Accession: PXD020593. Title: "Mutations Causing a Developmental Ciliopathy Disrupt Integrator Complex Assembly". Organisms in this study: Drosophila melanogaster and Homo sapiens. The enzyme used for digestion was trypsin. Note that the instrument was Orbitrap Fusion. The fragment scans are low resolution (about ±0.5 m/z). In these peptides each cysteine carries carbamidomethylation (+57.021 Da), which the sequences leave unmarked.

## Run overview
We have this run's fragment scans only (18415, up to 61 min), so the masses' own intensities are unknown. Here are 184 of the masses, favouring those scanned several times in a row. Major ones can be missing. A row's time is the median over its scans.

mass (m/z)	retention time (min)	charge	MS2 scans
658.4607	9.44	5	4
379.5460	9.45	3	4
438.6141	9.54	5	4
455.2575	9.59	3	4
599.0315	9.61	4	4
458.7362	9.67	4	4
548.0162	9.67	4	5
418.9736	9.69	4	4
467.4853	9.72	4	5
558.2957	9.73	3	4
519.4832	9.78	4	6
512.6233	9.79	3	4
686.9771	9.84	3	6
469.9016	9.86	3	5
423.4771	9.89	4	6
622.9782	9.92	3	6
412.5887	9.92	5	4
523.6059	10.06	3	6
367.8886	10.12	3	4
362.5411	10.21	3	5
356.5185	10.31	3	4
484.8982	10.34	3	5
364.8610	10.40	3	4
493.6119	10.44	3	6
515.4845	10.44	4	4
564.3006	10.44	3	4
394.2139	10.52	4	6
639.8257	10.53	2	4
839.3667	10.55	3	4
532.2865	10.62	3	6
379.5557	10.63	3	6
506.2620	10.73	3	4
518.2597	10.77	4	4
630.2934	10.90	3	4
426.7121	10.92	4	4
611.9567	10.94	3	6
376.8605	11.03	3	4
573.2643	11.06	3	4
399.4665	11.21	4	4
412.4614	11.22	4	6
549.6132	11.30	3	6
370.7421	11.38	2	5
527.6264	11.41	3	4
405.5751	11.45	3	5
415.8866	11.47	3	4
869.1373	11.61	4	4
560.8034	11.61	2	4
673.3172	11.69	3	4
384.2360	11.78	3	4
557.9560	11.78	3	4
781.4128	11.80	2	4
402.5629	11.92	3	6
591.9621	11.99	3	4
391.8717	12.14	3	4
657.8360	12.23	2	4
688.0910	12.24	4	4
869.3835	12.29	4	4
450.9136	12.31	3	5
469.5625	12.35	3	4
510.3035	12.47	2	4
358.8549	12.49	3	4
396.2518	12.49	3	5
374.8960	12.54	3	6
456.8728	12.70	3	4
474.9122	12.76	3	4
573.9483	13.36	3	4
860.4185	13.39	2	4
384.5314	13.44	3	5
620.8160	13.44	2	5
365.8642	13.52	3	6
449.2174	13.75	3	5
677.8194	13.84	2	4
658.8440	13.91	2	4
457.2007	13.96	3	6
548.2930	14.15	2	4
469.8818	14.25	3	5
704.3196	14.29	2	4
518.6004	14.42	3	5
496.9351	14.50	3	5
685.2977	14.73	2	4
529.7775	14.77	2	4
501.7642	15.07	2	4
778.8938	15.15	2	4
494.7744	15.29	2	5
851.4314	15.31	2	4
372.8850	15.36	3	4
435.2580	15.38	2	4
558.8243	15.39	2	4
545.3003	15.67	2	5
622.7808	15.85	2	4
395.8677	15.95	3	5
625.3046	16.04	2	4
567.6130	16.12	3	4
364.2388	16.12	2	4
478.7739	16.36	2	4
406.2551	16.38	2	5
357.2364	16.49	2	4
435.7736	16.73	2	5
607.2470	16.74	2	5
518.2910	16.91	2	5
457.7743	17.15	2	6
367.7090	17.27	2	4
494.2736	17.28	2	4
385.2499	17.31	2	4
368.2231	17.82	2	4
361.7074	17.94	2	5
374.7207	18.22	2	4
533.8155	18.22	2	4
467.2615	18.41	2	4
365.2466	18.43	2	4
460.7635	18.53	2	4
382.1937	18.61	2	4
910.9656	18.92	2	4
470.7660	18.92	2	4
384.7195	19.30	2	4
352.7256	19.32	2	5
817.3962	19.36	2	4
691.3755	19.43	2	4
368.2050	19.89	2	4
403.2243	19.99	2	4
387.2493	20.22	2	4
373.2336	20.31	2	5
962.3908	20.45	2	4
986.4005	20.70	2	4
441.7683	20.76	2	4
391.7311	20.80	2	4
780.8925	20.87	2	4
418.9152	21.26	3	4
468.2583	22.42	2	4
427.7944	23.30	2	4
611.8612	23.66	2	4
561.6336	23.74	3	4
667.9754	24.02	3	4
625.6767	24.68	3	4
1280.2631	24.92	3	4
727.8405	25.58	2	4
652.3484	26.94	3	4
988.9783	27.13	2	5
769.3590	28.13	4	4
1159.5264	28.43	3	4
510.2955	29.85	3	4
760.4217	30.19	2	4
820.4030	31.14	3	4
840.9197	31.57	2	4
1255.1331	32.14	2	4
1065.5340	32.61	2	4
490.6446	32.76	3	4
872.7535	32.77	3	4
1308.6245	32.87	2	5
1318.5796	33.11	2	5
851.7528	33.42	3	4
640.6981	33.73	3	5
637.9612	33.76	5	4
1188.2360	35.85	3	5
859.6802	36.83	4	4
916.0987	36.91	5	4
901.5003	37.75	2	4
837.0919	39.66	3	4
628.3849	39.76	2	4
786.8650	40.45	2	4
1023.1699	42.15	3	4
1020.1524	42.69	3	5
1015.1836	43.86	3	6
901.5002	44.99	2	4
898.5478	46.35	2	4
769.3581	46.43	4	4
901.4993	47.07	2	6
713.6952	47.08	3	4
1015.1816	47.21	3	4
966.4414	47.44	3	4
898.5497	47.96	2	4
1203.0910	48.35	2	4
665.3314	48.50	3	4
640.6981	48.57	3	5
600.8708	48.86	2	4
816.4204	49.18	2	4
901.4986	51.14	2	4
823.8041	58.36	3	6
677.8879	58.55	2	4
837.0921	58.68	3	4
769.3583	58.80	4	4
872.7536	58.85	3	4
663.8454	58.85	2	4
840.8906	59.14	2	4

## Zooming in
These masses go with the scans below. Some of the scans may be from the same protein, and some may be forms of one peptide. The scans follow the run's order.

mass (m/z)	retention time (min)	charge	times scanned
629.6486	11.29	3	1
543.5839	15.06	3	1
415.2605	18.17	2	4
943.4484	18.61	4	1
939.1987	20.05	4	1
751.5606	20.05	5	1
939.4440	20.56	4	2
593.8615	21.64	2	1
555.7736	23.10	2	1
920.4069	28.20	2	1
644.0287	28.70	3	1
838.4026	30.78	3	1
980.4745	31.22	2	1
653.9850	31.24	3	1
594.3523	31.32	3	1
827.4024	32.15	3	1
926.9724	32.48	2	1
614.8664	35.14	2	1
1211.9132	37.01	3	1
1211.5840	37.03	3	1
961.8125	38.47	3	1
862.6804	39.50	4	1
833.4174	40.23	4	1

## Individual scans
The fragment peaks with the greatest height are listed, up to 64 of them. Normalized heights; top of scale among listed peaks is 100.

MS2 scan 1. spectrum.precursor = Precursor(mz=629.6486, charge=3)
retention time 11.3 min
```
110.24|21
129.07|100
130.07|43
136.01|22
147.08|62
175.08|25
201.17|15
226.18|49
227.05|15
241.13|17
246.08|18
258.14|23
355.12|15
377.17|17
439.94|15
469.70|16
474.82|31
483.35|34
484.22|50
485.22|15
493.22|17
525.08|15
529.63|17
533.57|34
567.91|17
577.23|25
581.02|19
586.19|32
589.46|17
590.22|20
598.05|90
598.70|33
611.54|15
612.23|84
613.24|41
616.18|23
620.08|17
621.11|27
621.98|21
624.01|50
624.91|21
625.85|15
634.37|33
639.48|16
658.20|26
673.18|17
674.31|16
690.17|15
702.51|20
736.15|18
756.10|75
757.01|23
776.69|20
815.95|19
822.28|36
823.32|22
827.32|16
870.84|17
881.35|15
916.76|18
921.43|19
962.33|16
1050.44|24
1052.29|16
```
What each peak is: 147.08 -> y1; 246.08 -> y2; 377.17 -> y3; 822.28 -> y7; 921.43 -> y8; 1050.44 -> y9; 702.51 -> y12^2; 258.14 -> b2; 484.22 -> b4; 612.23 -> b5; 533.57 -> b9^2; 577.23 -> b10^2; 634.37 -> b11^2; 756.10 -> b13^2; 870.84 -> b15^2; 129.07 -> y1-H2O; 241.13 -> b2-NH3; 474.82 -> b8-H2O^2; 567.91 -> b10-H2O^2; 355.12 -> b3 or b6^2; 624.01 -> p-H2O^3; 485.22 -> b4 iso1; 613.24 -> b5 iso1; 823.32 -> y7 iso1
Proposed peptide: TRPEQPKEVSDQDMVK, 0.99
From: GEO07784p1 (Mpp6, Q95PE4)

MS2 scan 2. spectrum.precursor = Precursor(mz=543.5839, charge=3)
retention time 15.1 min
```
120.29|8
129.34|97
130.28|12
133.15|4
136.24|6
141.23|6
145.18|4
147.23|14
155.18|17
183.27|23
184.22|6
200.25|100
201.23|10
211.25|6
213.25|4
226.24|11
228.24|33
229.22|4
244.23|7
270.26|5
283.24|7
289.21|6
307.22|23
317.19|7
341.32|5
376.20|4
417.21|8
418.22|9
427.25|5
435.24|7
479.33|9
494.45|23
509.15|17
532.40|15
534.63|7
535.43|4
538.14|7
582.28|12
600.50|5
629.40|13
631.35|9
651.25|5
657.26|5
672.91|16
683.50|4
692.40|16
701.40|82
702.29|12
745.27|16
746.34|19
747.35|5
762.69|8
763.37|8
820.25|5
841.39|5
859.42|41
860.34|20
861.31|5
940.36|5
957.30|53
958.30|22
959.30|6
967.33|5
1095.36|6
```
What each peak is: 147.23 -> y1; 307.22 -> y2; 435.24 -> y3; 582.28 -> y4; 745.27 -> y5; 957.30 -> y7; 479.33 -> y7^2; 629.40 -> y10^2; 672.91 -> y11^2; 701.40 -> y12^2; 228.24 -> b2; 289.21 -> y2-H2O; 417.21 -> y3-H2O; 418.22 -> y3-NH3; 692.40 -> y12-H2O^2; 200.25 -> a2; 120.29 -> immonium F; 136.24 -> immonium Y; 958.30 -> y7 iso1
Proposed peptide: NLGSGDKPDYFQCK, 0.99
From: Replication protein A 70 kDa DNA-binding subunit (RPA1, Q24492)

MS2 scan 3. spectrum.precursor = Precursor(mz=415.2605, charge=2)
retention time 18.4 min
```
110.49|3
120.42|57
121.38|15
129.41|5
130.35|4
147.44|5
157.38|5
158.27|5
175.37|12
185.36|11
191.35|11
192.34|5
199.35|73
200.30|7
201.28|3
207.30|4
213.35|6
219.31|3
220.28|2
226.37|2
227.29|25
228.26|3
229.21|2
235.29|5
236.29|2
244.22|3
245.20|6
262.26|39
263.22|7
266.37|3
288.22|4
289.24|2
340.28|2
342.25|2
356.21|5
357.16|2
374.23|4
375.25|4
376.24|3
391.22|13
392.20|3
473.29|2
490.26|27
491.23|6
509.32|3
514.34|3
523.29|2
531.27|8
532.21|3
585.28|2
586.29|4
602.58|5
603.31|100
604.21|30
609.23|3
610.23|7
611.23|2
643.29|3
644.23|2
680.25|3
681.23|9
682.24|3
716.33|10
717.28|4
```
What each peak is: 175.37 -> y1; 262.26 -> y2; 391.22 -> y3; 490.26 -> y4; 603.31 -> y5; 716.33 -> y6; 227.29 -> b2; 340.28 -> b3; 244.22 -> y2-H2O; 374.23 -> y3-NH3; 473.29 -> y4-NH3; 585.28 -> y5-H2O; 199.35 -> a2; 392.20 -> y3 iso1; 491.23 -> y4 iso1; 604.21 -> y5 iso1; 717.28 -> y6 iso1
Proposed peptide: LILVESR, 0.90
From: Small ribosomal subunit protein uS15 (RpS13, Q03334)

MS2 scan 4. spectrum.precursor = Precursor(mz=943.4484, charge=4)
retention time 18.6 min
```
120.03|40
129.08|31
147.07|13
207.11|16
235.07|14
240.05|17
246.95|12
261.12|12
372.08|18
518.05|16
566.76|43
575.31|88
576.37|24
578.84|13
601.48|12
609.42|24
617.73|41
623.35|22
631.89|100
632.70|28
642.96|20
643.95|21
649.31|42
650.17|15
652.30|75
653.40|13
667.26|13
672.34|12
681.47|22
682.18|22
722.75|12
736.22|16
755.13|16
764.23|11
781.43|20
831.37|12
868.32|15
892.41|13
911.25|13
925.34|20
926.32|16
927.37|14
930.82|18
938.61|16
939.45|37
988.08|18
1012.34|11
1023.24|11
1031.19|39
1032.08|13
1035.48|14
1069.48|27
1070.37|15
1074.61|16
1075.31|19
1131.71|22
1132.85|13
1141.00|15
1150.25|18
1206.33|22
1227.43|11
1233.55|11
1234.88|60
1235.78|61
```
What each peak is: 147.07 -> y1; 261.12 -> y2; 649.31 -> y5; 736.22 -> y6; 1233.55 -> y11; 617.73 -> y11^2; 930.82 -> y17^2; 1031.19 -> y19^2; 1074.61 -> y20^2; 1131.71 -> y21^2; 1035.48 -> b9; 575.31 -> b10^2; 631.89 -> b11^2; 681.47 -> b12^2; 1150.25 -> b21^2; 129.08 -> y1-H2O; 240.05 -> b2-H2O; 1141.00 -> b21-H2O^2; 755.13 -> b13^2 or y21^3; 1012.34 -> b18^2 or b28^3; 650.17 -> y5 iso1
Proposed peptide: KEPSHNNNNNIVM(+15.99)NSSINSGMTHPISSLSPYQNK via the M+1 peak, 0.98
From: Replication protein A 70 kDa DNA-binding subunit (RPA1, Q24492)

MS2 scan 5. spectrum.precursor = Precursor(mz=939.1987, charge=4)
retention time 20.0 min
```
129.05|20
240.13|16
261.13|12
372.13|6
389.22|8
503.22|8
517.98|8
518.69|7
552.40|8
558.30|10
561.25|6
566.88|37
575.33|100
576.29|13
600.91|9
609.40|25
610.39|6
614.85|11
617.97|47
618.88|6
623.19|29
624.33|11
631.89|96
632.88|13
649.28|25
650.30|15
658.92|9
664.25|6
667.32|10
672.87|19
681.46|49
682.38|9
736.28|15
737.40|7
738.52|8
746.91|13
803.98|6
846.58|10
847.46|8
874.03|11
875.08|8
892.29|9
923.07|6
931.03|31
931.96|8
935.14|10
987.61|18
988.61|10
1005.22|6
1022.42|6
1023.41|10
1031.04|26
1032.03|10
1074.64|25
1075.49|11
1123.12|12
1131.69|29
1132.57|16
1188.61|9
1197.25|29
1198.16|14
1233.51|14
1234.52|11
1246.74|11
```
What each peak is: 261.13 -> y2; 389.22 -> y3; 552.40 -> y4; 649.28 -> y5; 736.28 -> y6; 1023.41 -> y9; 1233.51 -> y11; 874.03 -> y16^2; 931.03 -> y17^2; 987.61 -> y18^2; 658.92 -> y18^3; 1031.04 -> y19^2; 1074.64 -> y20^2; 1131.69 -> y21^2; 1197.25 -> y22^2; 1246.74 -> y23^2; 575.33 -> b10^2; 631.89 -> b11^2; 681.46 -> b12^2; 746.91 -> b13^2; 803.98 -> b14^2; 129.05 -> y1-H2O; 372.13 -> y3-NH3; 240.13 -> b2-H2O; 561.25 -> b5-H2O; 737.40 -> y6 iso1; 1234.52 -> y11 iso1
Proposed peptide: KEPSHNNNNNIVMNSSINSGMTHPISSLSPYQNK, 0.99
From: Replication protein A 70 kDa DNA-binding subunit (RPA1, Q24492)

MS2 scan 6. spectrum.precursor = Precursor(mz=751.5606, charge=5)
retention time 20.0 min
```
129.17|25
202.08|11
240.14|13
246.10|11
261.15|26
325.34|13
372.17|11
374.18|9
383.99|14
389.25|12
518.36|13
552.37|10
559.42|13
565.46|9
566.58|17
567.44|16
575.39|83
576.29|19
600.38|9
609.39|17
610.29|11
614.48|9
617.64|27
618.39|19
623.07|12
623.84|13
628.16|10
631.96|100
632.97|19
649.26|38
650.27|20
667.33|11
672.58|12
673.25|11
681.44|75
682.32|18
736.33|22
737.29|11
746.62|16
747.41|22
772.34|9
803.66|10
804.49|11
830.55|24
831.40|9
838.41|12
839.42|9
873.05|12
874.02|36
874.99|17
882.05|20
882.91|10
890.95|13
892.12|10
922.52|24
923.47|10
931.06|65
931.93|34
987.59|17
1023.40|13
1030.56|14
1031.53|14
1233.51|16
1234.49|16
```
The same neutral mass as scan 5, at another charge and at about the same time. The peaks in common include scan 5's y4, y5, y6, y9, y11, y16^2, y17^2 and y18^2.
What each peak is: 261.15 -> y2; 389.25 -> y3; 552.37 -> y4; 649.26 -> y5; 325.34 -> y5^2; 736.33 -> y6; 1023.40 -> y9; 1233.51 -> y11; 830.55 -> y15^2; 874.02 -> y16^2; 931.06 -> y17^2; 987.59 -> y18^2; 518.36 -> b9^2; 575.39 -> b10^2; 681.44 -> b12^2; 890.95 -> b16^2; 372.17 -> y3-NH3; 240.14 -> b2-H2O; 631.96 -> b11^2 or b17^3; 650.27 -> y5 iso1; 737.29 -> y6 iso1; 1234.49 -> y11 iso1
Proposed peptide: KEPSHNNNNNIVMNSSINSGMTHPISSLSPYQNK, 0.99
From: Replication protein A 70 kDa DNA-binding subunit (RPA1, Q24492)

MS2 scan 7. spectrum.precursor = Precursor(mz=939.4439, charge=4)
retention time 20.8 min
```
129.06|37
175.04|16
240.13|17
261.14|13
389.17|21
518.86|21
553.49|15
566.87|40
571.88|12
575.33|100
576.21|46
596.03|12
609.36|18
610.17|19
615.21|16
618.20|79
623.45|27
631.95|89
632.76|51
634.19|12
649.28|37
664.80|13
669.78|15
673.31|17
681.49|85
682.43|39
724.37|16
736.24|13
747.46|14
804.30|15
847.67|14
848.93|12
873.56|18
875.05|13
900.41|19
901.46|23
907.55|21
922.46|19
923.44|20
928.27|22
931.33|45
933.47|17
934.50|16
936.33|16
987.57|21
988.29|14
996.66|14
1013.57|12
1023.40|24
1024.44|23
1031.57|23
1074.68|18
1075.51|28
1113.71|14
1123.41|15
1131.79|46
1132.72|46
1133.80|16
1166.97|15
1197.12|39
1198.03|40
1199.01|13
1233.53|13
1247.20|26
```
What each peak is: 261.14 -> y2; 389.17 -> y3; 649.28 -> y5; 736.24 -> y6; 936.33 -> y8; 1023.40 -> y9; 1233.53 -> y11; 931.33 -> y17^2; 987.57 -> y18^2; 1074.68 -> y20^2; 1131.79 -> y21^2; 1197.12 -> y22^2; 922.46 -> b8; 518.86 -> b9^2; 747.46 -> b13^2; 804.30 -> b14^2; 129.06 -> y1-H2O; 240.13 -> b2-H2O
Proposed peptide: KEPSHNNN(+0.98)NNIVMNSSINSGMTHPISSLSPYQNK, 0.25 / KEPSHNN(+0.98)NNNIVMNSSINSGMTHPISSLSPYQNK, 0.20 / KEPSHN(+0.98)NNNNIVMNSSINSGMTHPISSLSPYQNK, 0.20 / KEPSHNNNN(+0.98)NIVMNSSINSGMTHPISSLSPYQNK, 0.10
The site of the modification is ambiguous.
From: Replication protein A 70 kDa DNA-binding subunit (RPA1, Q24492), if the peptide is right

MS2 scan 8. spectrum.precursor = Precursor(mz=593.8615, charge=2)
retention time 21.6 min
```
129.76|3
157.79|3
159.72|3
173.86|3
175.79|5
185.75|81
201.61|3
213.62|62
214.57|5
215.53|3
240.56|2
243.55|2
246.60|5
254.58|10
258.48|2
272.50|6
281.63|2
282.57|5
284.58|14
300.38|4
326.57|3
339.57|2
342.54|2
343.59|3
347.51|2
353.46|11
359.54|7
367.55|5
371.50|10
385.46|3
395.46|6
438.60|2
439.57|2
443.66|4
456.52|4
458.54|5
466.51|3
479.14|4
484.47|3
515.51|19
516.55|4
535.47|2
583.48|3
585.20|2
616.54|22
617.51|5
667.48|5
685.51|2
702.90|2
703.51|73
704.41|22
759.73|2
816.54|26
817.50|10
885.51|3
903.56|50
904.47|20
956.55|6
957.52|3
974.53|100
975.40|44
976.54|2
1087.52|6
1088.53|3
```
What each peak is: 359.54 -> y3; 458.54 -> y4; 515.51 -> y5; 616.54 -> y6; 703.51 -> y7; 816.54 -> y8; 903.56 -> y9; 974.53 -> y10; 213.62 -> b2; 284.58 -> b3; 371.50 -> b4; 484.47 -> b5; 685.51 -> y7-H2O; 353.46 -> b4-H2O; 466.51 -> b5-H2O; 456.52 -> a5; 516.55 -> y5 iso1; 617.51 -> y6 iso1; 704.41 -> y7 iso1; 817.50 -> y8 iso1; 904.47 -> y9 iso1; 975.40 -> y10 iso1
Proposed peptide: VLASLSTGVIAR, 0.99
From: Replication protein A 70 kDa DNA-binding subunit (RPA1, Q24492)

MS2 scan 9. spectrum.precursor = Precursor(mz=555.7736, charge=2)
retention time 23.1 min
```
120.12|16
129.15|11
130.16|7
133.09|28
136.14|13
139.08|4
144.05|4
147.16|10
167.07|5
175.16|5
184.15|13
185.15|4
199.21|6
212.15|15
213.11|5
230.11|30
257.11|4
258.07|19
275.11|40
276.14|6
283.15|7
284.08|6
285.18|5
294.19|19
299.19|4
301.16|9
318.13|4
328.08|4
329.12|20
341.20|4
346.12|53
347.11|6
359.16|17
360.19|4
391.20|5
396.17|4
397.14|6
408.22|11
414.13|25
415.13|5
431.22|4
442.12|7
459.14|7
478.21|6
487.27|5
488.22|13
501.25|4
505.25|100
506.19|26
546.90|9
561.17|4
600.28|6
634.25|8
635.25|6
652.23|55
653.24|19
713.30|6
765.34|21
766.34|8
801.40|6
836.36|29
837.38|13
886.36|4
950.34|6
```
What each peak is: 147.16 -> y1; 294.19 -> y2; 408.22 -> y3; 505.25 -> y4; 652.23 -> y5; 765.34 -> y6; 836.36 -> y7; 275.11 -> b2; 346.12 -> b3; 459.14 -> b4; 129.15 -> y1-H2O; 391.20 -> y3-NH3; 487.27 -> y4-H2O; 488.22 -> y4-NH3; 257.11 -> b2-H2O; 258.07 -> b2-NH3; 328.08 -> b3-H2O; 329.12 -> b3-NH3; 442.12 -> b4-NH3; 133.09 -> a1; 318.13 -> a3; 431.22 -> a4; 546.90 -> p-H2O^2; 120.12 -> immonium F; 506.19 -> y4 iso1; 653.24 -> y5 iso1; 766.34 -> y6 iso1; 837.38 -> y7 iso1
Proposed peptide: CNALFPNFK, 0.99
From: Replication protein A 70 kDa DNA-binding subunit (RPA1, Q24492)

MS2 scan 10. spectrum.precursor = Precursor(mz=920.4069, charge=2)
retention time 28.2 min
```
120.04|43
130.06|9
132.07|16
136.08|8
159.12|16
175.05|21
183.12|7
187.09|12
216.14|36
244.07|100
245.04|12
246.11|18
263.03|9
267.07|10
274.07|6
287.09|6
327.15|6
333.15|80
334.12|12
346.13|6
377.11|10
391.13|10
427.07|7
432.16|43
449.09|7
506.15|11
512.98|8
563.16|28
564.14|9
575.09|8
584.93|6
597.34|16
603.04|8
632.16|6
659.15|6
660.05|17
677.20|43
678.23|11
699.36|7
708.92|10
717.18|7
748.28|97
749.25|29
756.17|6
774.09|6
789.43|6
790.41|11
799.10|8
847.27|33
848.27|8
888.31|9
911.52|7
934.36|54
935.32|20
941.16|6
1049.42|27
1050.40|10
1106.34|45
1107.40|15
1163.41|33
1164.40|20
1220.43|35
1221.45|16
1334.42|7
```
What each peak is: 175.05 -> y1; 246.11 -> y2; 333.15 -> y3; 432.16 -> y4; 563.16 -> y5; 748.28 -> y7; 847.27 -> y8; 934.36 -> y9; 1049.42 -> y10; 1106.34 -> y11; 1163.41 -> y12; 1220.43 -> y13; 1334.42 -> y14; 244.07 -> b2; 391.13 -> b3; 506.15 -> b4; 603.04 -> b5-NH3; 660.05 -> b6-NH3; 717.18 -> b7-NH3; 774.09 -> b8-NH3; 888.31 -> b9-H2O; 216.14 -> a2; 677.20 -> y6 or b6; 911.52 -> p-H2O^2; 120.04 -> immonium F; 159.12 -> immonium W; 564.14 -> y5 iso1; 749.25 -> y7 iso1; 848.27 -> y8 iso1; 935.32 -> y9 iso1; 1050.40 -> y10 iso1; 1107.40 -> y11 iso1; 1164.40 -> y12 iso1; 1221.45 -> y13 iso1
Proposed peptide: GWFDNGGGDSVANMVSAR, 0.99
From: Replication protein A 70 kDa DNA-binding subunit (RPA1, Q24492)

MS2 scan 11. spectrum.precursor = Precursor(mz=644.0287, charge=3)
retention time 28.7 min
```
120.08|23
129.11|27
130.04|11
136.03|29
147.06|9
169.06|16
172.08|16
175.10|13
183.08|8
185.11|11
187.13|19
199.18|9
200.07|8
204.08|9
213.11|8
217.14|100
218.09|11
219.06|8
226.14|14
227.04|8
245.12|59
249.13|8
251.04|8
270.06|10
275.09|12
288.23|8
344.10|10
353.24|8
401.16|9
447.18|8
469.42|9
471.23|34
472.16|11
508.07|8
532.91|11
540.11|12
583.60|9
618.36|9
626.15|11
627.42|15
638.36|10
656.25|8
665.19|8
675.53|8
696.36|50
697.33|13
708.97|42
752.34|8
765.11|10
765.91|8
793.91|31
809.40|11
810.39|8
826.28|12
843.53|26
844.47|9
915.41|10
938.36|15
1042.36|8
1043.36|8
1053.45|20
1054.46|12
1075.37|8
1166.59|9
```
What each peak is: 147.06 -> y1; 204.08 -> y2; 275.09 -> y3; 471.23 -> y5; 696.36 -> y7; 809.40 -> y8; 938.36 -> y9; 1053.45 -> y10; 1166.59 -> y11; 627.42 -> y12^2; 708.97 -> y13^2; 793.91 -> y15^2; 843.53 -> y16^2; 245.12 -> b2; 344.10 -> b3; 401.16 -> b4; 187.13 -> y2-NH3; 217.14 -> a2; 136.03 -> immonium Y; 472.16 -> y5 iso1; 697.33 -> y7 iso1; 1054.46 -> y10 iso1
Proposed peptide: MLVGIYSLDELPKPVAGK, 0.99
From: Exocyst complex component 7 (Exo70, Q9VSJ8)

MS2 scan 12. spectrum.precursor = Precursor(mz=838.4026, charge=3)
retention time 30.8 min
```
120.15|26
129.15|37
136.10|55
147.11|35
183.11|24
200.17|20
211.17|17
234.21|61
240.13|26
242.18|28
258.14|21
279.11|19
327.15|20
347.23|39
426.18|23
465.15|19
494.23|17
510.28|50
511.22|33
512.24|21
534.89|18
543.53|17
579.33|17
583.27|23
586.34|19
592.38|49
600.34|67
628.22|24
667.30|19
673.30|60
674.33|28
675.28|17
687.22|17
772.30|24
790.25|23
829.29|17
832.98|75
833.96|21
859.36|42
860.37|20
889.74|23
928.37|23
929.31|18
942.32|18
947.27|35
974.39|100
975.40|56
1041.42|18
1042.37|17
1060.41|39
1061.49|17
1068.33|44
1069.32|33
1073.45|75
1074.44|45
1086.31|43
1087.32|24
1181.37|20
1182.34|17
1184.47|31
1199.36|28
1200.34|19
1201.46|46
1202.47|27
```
What each peak is: 147.11 -> y1; 234.21 -> y2; 347.23 -> y3; 510.28 -> y4; 673.30 -> y5; 772.30 -> y6; 859.36 -> y7; 974.39 -> y8; 1073.45 -> y9; 1201.46 -> y10; 258.14 -> b2; 1086.31 -> b8; 543.53 -> b8^2; 1199.36 -> b9; 600.34 -> b9^2; 1184.47 -> b19^2; 240.13 -> b2-H2O; 790.25 -> b6-H2O; 1068.33 -> b8-H2O; 1181.37 -> b9-H2O; 120.15 -> immonium F; 136.10 -> immonium Y; 674.33 -> y5 iso1; 860.37 -> y7 iso1; 975.40 -> y8 iso1; 1069.32 -> b8-H2O iso1; 1074.44 -> y9 iso1; 1087.32 -> b8 iso1; 1182.34 -> b9-H2O iso1; 1200.34 -> b9 iso1; 1202.47 -> y10 iso1
Proposed peptide: EQCDKFYDLIQVDSVYYISK, 0.99
From: Replication protein A 70 kDa DNA-binding subunit (RPA1, Q24492)

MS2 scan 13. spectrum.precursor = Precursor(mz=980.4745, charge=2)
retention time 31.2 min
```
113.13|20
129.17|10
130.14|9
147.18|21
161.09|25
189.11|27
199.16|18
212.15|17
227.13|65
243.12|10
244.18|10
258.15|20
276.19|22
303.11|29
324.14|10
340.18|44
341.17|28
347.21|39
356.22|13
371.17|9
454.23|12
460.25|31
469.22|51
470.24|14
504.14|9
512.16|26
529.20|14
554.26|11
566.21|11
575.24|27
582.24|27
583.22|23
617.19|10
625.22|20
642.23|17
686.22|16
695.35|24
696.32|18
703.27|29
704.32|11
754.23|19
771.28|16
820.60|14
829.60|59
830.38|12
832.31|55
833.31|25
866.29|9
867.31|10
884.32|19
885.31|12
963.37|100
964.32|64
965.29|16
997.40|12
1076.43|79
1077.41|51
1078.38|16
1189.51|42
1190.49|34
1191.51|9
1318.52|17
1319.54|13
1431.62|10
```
What each peak is: 147.18 -> y1; 276.19 -> y2; 347.21 -> y3; 460.25 -> y4; 575.24 -> y5; 703.27 -> y6; 832.31 -> y7; 963.37 -> y8; 1076.43 -> y9; 1189.51 -> y10; 1318.52 -> y11; 1431.62 -> y12; 829.60 -> y14^2; 189.11 -> b2; 303.11 -> b3; 529.20 -> b5; 642.23 -> b6; 771.28 -> b7; 884.32 -> b8; 997.40 -> b9; 258.15 -> y2-H2O; 686.22 -> y6-NH3; 512.16 -> b5-NH3; 625.22 -> b6-NH3; 754.23 -> b7-NH3; 866.29 -> b8-H2O; 867.31 -> b8-NH3; 161.09 -> a2; 704.32 -> y6 iso1; 833.31 -> y7 iso1; 885.31 -> b8 iso1; 964.32 -> y8 iso1; 1077.41 -> y9 iso1; 1190.49 -> y10 iso1; 1319.54 -> y11 iso1
Proposed peptide: GMNPELELLMEQDLAEK, 0.99
From: GEO07784p1 (Mpp6, Q95PE4)

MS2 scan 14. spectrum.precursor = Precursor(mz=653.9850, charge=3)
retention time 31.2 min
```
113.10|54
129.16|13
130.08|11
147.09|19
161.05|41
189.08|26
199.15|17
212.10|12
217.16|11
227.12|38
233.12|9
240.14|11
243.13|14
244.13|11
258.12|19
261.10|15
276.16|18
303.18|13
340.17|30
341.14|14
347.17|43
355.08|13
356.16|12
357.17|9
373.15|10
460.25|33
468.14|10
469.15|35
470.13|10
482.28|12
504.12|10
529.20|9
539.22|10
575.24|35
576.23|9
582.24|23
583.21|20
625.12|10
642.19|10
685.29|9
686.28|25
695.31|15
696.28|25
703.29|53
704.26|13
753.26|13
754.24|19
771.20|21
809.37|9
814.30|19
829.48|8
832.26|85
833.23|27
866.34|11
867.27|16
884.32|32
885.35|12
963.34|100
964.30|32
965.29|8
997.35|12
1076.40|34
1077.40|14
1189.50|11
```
Same neutral mass as scan 13, at another charge and at about the same time. Shared peaks include scan 13's y4, y5, y6, y7, y8, y9, y10 and y14^2.
What each peak is: 147.09 -> y1; 276.16 -> y2; 347.17 -> y3; 460.25 -> y4; 575.24 -> y5; 703.29 -> y6; 832.26 -> y7; 963.34 -> y8; 482.28 -> y8^2; 1076.40 -> y9; 539.22 -> y9^2; 1189.50 -> y10; 829.48 -> y14^2; 189.08 -> b2; 303.18 -> b3; 529.20 -> b5; 642.19 -> b6; 771.20 -> b7; 884.32 -> b8; 997.35 -> b9; 258.12 -> y2-H2O; 685.29 -> y6-H2O; 686.28 -> y6-NH3; 814.30 -> y7-H2O; 753.26 -> b7-H2O; 754.24 -> b7-NH3; 866.34 -> b8-H2O; 161.05 -> a2; 576.23 -> y5 iso1; 704.26 -> y6 iso1; 833.23 -> y7 iso1; 885.35 -> b8 iso1; 964.30 -> y8 iso1; 1077.40 -> y9 iso1
Proposed peptide: GMNPELELLMEQDLAEK, 0.99
From: GEO07784p1 (Mpp6, Q95PE4)

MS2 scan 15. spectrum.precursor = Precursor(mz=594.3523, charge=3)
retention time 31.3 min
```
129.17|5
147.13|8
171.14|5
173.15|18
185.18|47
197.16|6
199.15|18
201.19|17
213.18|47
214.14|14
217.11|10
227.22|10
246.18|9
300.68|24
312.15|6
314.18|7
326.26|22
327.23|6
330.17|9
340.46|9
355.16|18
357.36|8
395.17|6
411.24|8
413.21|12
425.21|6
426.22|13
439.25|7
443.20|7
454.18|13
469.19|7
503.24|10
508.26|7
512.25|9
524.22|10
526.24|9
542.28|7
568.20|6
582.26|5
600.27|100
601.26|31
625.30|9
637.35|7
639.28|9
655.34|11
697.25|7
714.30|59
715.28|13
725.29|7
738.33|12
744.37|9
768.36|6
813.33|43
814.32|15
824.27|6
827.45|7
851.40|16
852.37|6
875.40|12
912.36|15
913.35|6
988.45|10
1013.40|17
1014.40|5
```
What each peak is: 147.13 -> y1; 246.18 -> y2; 503.24 -> y5; 600.27 -> y6; 300.68 -> y6^2; 714.30 -> y7; 813.33 -> y8; 912.36 -> y9; 1013.40 -> y10; 213.18 -> b2; 326.26 -> b3; 439.25 -> b4; 526.24 -> b5; 655.34 -> b6; 129.17 -> y1-H2O; 697.25 -> y7-NH3; 508.26 -> b5-H2O; 637.35 -> b6-H2O; 851.40 -> b8-H2O; 426.22 -> b8-H2O^2; 185.18 -> a2; 411.24 -> a4; 601.26 -> y6 iso1; 715.28 -> y7 iso1; 814.32 -> y8 iso1; 852.37 -> b8-H2O iso1; 913.35 -> y9 iso1; 1014.40 -> y10 iso1
Proposed peptide: VLIISELTVVNPGAEVK, 0.99
From: Replication protein A 70 kDa DNA-binding subunit (RPA1, Q24492)

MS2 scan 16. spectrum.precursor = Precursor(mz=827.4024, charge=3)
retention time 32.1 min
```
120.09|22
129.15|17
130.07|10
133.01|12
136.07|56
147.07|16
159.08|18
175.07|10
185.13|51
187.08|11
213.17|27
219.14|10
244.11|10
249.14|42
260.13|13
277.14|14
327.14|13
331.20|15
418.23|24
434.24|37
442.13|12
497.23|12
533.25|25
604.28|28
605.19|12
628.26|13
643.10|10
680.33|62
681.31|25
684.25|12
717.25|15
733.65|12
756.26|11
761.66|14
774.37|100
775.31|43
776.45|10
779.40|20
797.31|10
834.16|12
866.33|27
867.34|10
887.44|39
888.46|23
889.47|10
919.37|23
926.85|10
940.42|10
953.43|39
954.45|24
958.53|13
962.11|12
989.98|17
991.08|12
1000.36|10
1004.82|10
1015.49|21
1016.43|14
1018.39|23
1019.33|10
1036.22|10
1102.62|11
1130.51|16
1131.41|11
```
What each peak is: 147.07 -> y1; 260.13 -> y2; 331.20 -> y3; 418.23 -> y4; 604.28 -> y5; 717.25 -> y6; 774.37 -> y7; 887.44 -> y8; 958.53 -> y9; 1015.49 -> y10; 1130.51 -> y11; 1102.62 -> y21^2; 277.14 -> b2; 919.37 -> b7; 1018.39 -> b8; 761.66 -> b14^2; 797.31 -> b15^2; 1000.36 -> b8-H2O; 249.14 -> a2; 120.09 -> immonium F; 136.07 -> immonium Y; 159.08 -> immonium W; 605.19 -> y5 iso1; 775.31 -> y7 iso1; 888.46 -> y8 iso1; 1016.43 -> y10 iso1; 1019.33 -> b8 iso1; 1131.41 -> y11 iso1
Proposed peptide: YINDEHFVSGGMDGAIGLWSALK, 0.99
From: LD17611p (U3-55K, Q8MSW9)

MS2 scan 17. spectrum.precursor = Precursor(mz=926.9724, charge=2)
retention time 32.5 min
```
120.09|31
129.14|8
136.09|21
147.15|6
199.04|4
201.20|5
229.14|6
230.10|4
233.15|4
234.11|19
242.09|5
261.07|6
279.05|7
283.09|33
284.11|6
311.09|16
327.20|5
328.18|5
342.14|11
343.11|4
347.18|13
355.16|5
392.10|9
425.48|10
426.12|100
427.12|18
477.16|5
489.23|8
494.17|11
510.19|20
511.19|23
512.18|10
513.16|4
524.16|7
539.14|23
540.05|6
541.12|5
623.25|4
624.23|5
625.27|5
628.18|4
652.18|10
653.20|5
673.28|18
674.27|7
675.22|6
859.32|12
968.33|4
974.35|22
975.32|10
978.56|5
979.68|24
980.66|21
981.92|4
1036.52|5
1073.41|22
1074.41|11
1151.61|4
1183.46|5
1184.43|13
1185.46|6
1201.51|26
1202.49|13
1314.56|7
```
Relative to scan 12, this peptide measures about 660.26 Da lighter. Shared peaks include scan 12's y2, y3, y4, y5, y7, y8, y9 and y10. Shifted by that mass: scan 12's b8 to 426.12 (b3 here), b9 to 539.14 (b4 here).
What each peak is: 147.15 -> y1; 234.11 -> y2; 347.18 -> y3; 510.19 -> y4; 673.28 -> y5; 859.32 -> y7; 974.35 -> y8; 1073.41 -> y9; 1201.51 -> y10; 1314.56 -> y11; 311.09 -> b2; 426.12 -> b3; 539.14 -> b4; 652.18 -> b5; 1183.46 -> y10-H2O; 1184.43 -> y10-NH3; 283.09 -> a2; 511.19 -> a4; 624.23 -> a5; 136.09 -> immonium Y; 427.12 -> b3 iso1; 540.05 -> b4 iso1; 653.20 -> b5 iso1; 674.27 -> y5 iso1; 975.32 -> y8 iso1; 1074.41 -> y9 iso1; 1185.46 -> y10-NH3 iso1; 1202.49 -> y10 iso1
Proposed peptide: FYDLIQVDSVYYISK, 0.99
From: Replication protein A 70 kDa DNA-binding subunit (RPA1, Q24492)

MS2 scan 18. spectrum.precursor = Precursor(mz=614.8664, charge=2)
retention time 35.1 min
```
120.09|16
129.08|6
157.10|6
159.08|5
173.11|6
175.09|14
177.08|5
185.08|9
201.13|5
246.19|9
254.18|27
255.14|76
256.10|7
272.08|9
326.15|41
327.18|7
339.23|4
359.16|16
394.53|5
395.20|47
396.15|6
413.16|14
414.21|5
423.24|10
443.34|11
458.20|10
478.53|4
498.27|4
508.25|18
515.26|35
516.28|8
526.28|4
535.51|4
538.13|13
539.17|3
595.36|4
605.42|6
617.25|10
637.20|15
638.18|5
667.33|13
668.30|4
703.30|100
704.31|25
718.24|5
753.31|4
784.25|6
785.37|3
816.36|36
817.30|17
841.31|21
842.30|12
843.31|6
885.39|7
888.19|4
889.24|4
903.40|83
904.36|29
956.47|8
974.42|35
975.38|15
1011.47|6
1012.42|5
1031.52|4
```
Relative to scan 8, this peptide measures about 42.01 Da heavier. Shared peaks include scan 8's y3, y4, y5, y7, y8, y9 and y10. Moved by the same mass: scan 8's b2 to 255.14, b3 to 326.15, b4 to 413.16, b5 to 526.28.
What each peak is: 175.09 -> y1; 246.19 -> y2; 359.16 -> y3; 458.20 -> y4; 515.26 -> y5; 703.30 -> y7; 816.36 -> y8; 903.40 -> y9; 974.42 -> y10; 255.14 -> b2; 326.15 -> b3; 413.16 -> b4; 526.28 -> b5; 157.10 -> y1-H2O; 885.39 -> y9-H2O; 443.34 -> y9-H2O^2; 956.47 -> y10-H2O; 395.20 -> b4-H2O; 508.25 -> b5-H2O; 595.36 -> b6-H2O; 753.31 -> b8-H2O; 414.21 -> b4 iso1; 516.28 -> y5 iso1; 704.31 -> y7 iso1; 817.30 -> y8 iso1; 904.36 -> y9 iso1; 975.38 -> y10 iso1
Proposed peptide: (+42.01)-VLASLSTGVIAR, 0.99
From: Replication protein A 70 kDa DNA-binding subunit (RPA1, Q24492)

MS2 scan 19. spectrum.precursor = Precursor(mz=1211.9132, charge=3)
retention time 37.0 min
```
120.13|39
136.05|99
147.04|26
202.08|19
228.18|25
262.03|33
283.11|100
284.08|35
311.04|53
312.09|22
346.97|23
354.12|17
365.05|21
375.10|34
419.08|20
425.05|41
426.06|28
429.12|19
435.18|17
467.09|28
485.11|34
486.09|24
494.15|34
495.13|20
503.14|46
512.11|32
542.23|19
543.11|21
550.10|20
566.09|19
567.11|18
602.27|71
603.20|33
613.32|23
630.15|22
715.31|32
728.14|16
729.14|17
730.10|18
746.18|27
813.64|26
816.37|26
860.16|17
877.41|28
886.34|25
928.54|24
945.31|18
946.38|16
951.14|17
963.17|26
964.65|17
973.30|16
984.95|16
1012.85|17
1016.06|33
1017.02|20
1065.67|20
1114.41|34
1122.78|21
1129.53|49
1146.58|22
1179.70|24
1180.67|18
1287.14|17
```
What each peak is: 147.04 -> y1; 262.03 -> y2; 375.10 -> y3; 503.14 -> y4; 602.27 -> y5; 715.31 -> y6; 816.37 -> y7; 886.34 -> y15^2; 1016.06 -> y17^2; 1065.67 -> y18^2; 1179.70 -> y20^2; 1287.14 -> y22^2; 311.04 -> b2; 425.05 -> b3; 512.11 -> b4; 746.18 -> b6; 494.15 -> b4-H2O; 728.14 -> b6-H2O; 729.14 -> b6-NH3; 860.16 -> b7-NH3; 973.30 -> b8-NH3; 283.11 -> a2; 877.41 -> y15-H2O^2 or b7; 120.13 -> immonium F; 136.05 -> immonium Y; 603.20 -> y5 iso1
Proposed peptide: YFNSYAMLASQLN(+0.98)VMQHNGELEEFTIVQLDK, 0.60 / YFNSYAMLASQLNVMQHN(+0.98)GELEEFTIVQLDK, 0.25 / YFNSYAMLASQLNVMQ(+0.98)HNGELEEFTIVQLDK, 0.05 / YFNSYAMLASQ(+0.98)LNVMQHNGELEEFTIVQLDK, 0.05
The site of the modification is ambiguous.
From: Replication protein A 70 kDa DNA-binding subunit (RPA1, Q24492)

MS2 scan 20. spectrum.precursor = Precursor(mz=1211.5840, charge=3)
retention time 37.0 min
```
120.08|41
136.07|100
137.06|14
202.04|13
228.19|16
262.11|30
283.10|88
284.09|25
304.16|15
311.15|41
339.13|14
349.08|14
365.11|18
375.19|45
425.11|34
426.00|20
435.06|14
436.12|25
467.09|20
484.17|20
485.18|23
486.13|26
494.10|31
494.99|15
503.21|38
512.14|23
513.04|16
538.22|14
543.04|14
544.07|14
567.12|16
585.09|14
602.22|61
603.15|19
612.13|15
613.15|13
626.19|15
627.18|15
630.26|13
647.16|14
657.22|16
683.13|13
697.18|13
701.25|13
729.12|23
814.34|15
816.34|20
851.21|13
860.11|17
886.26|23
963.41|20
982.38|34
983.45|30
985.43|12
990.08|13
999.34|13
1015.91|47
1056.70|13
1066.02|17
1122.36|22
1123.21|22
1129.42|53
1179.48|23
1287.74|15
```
What each peak is: 262.11 -> y2; 375.19 -> y3; 503.21 -> y4; 602.22 -> y5; 816.34 -> y7; 963.41 -> y8; 886.26 -> y15^2; 1015.91 -> y17^2; 1066.02 -> y18^2; 1122.36 -> y19^2; 1179.48 -> y20^2; 311.15 -> b2; 425.11 -> b3; 512.14 -> b4; 485.18 -> y4-H2O; 494.10 -> b4-H2O; 657.22 -> b5-H2O; 283.10 -> a2; 484.17 -> a4; 120.08 -> immonium F; 136.07 -> immonium Y; 603.15 -> y5 iso1
Proposed peptide: YFNSYAMLASQLNVMQHNGELEEFTIVQLDK, 0.99
From: Replication protein A 70 kDa DNA-binding subunit (RPA1, Q24492)

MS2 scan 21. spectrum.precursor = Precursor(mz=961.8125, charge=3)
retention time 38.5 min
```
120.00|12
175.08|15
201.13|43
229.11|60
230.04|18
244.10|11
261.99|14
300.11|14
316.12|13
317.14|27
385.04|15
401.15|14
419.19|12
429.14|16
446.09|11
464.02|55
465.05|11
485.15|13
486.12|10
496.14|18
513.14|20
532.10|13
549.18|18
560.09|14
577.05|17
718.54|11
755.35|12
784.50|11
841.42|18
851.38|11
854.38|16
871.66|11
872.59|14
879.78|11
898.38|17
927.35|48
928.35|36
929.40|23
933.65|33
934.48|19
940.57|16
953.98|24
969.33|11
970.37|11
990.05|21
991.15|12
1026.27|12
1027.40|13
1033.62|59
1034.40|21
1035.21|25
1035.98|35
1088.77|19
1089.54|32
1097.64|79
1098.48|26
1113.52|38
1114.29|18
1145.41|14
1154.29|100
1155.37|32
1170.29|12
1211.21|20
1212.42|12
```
What each peak is: 755.35 -> y6; 854.38 -> y7; 969.33 -> y8; 841.42 -> y14^2; 898.38 -> y15^2; 933.65 -> y16^2; 990.05 -> y17^2; 1033.62 -> y18^2; 1154.29 -> y20^2; 317.14 -> b3; 464.02 -> b4; 577.05 -> b5; 1089.54 -> b10; 300.11 -> b3-NH3; 446.09 -> b4-H2O; 175.08 -> y1 or a2; 1097.64 -> y9 or y19^2; 120.00 -> immonium F; 465.05 -> b4 iso1
Proposed peptide: SDNM(+15.99)IIQSIALLDQLDKDVNTFSMR, 0.99
From: Nucleolar protein 56 (Nop56, Q8IGT5)

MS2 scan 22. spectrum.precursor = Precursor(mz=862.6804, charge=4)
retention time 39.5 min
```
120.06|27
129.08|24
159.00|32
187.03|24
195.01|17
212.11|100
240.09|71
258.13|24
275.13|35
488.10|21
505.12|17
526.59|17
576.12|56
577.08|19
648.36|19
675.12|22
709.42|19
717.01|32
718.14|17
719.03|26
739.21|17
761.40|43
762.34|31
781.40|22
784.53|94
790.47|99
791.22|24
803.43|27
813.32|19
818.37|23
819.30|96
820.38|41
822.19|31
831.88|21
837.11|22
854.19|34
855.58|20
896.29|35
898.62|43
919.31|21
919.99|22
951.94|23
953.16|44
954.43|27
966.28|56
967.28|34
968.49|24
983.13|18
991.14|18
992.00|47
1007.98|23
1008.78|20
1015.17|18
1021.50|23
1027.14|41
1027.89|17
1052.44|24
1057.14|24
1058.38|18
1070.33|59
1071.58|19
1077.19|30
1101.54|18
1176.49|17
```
What each peak is: 966.28 -> b18^2; 1021.50 -> b10-NH3; 129.08 -> y1-H2O or b2^2
Proposed peptide: KKSPNLNANAVCDTM(+15.99)AVTAM(+15.99)IQSHLPEAYLK, 0.35
From: Glucosylceramide transporter ABCA12 (ABCA12, Q86UK0, Homo sapiens), if the peptide is right

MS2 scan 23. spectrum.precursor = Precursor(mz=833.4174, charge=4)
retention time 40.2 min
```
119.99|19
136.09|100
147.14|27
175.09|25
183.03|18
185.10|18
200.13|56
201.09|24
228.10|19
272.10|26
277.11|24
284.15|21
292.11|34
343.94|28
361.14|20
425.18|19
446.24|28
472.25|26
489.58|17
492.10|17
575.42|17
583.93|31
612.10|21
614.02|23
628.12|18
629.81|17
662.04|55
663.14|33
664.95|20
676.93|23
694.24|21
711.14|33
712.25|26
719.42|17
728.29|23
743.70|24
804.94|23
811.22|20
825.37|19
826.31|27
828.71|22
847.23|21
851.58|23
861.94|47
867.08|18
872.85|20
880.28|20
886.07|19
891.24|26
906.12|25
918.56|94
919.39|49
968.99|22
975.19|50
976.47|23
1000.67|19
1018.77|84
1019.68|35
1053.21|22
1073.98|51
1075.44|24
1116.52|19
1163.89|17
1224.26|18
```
What each peak is: 175.09 -> y1; 425.18 -> y3; 583.93 -> y9^2; 662.04 -> y11^2; 861.94 -> y15^2; 918.56 -> y16^2; 975.19 -> y17^2; 1018.77 -> y18^2; 1163.89 -> y20^2; 228.10 -> b2; 472.25 -> b4; 614.02 -> b6; 728.29 -> b7; 891.24 -> b8; 200.13 -> a2; 711.14 -> b7-NH3 or y12^2; 119.99 -> immonium F; 136.09 -> immonium Y
Proposed peptide: NLDEAANYLYQSLLDDAVVGIFNETHHLR, 0.99
From: SAGA-associated factor 11 homolog (Sgf11, Q9VVR6)

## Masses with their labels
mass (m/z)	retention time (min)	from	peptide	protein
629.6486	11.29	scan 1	TRPEQPKEVSDQDMVK	Mpp6
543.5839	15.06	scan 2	NLGSGDKPDYFQCK	RPA1
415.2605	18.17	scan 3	LILVESR	RpS13
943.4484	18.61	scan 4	KEPSHNNNNNIVM(+15.99)NSSINSGMTHPISSLSPYQNK via the M+1 peak	RPA1
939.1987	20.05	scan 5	KEPSHNNNNNIVMNSSINSGMTHPISSLSPYQNK	RPA1
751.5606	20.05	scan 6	KEPSHNNNNNIVMNSSINSGMTHPISSLSPYQNK	RPA1
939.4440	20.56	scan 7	KEPSHNNN(+0.98)NNIVMNSSINSGMTHPISSLSPYQNK (only a guess)	RPA1, if the peptide is right
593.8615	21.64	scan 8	VLASLSTGVIAR	RPA1
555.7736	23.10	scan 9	CNALFPNFK	RPA1
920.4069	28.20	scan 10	GWFDNGGGDSVANMVSAR	RPA1
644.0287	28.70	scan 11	MLVGIYSLDELPKPVAGK	Exo70
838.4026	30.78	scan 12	EQCDKFYDLIQVDSVYYISK	RPA1
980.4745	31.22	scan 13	GMNPELELLMEQDLAEK	Mpp6
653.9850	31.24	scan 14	GMNPELELLMEQDLAEK	Mpp6
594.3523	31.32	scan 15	VLIISELTVVNPGAEVK	RPA1
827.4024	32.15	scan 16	YINDEHFVSGGMDGAIGLWSALK	U3-55K
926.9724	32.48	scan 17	FYDLIQVDSVYYISK	RPA1
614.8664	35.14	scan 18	(+42.01)-VLASLSTGVIAR	RPA1
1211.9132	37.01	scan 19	YFNSYAMLASQLN(+0.98)VMQHNGELEEFTIVQLDK (site uncertain)	RPA1
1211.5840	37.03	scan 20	YFNSYAMLASQLNVMQHNGELEEFTIVQLDK	RPA1
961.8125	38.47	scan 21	SDNM(+15.99)IIQSIALLDQLDKDVNTFSMR	Nop56
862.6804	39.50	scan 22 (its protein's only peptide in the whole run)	KKSPNLNANAVCDTM(+15.99)AVTAM(+15.99)IQSHLPEAYLK (only a guess)	ABCA12, if the peptide is right (rests on one peptide)
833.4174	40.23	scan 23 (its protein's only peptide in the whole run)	NLDEAANYLYQSLLDDAVVGIFNETHHLR	Sgf11 (rests on one peptide)

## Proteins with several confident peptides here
- Scans 1, 13 and 14: 2 peptides of GEO07784p1 (Mpp6, Q95PE4). These scans cover residues 75-91 and 95-110 of its 162 residues.
- Scans 2, 4, 5, 6, 8, 9, 10, 12, 15, 17, 18, 19 and 20: 9 peptides of Replication protein A 70 kDa DNA-binding subunit (RPA1, Q24492). These scans cover residues 2-13, 51-81, 96-112, 145-178, 222-241, 398-415, 435-448 and 486-494 of its 603 residues. Scan 7 may belong here too.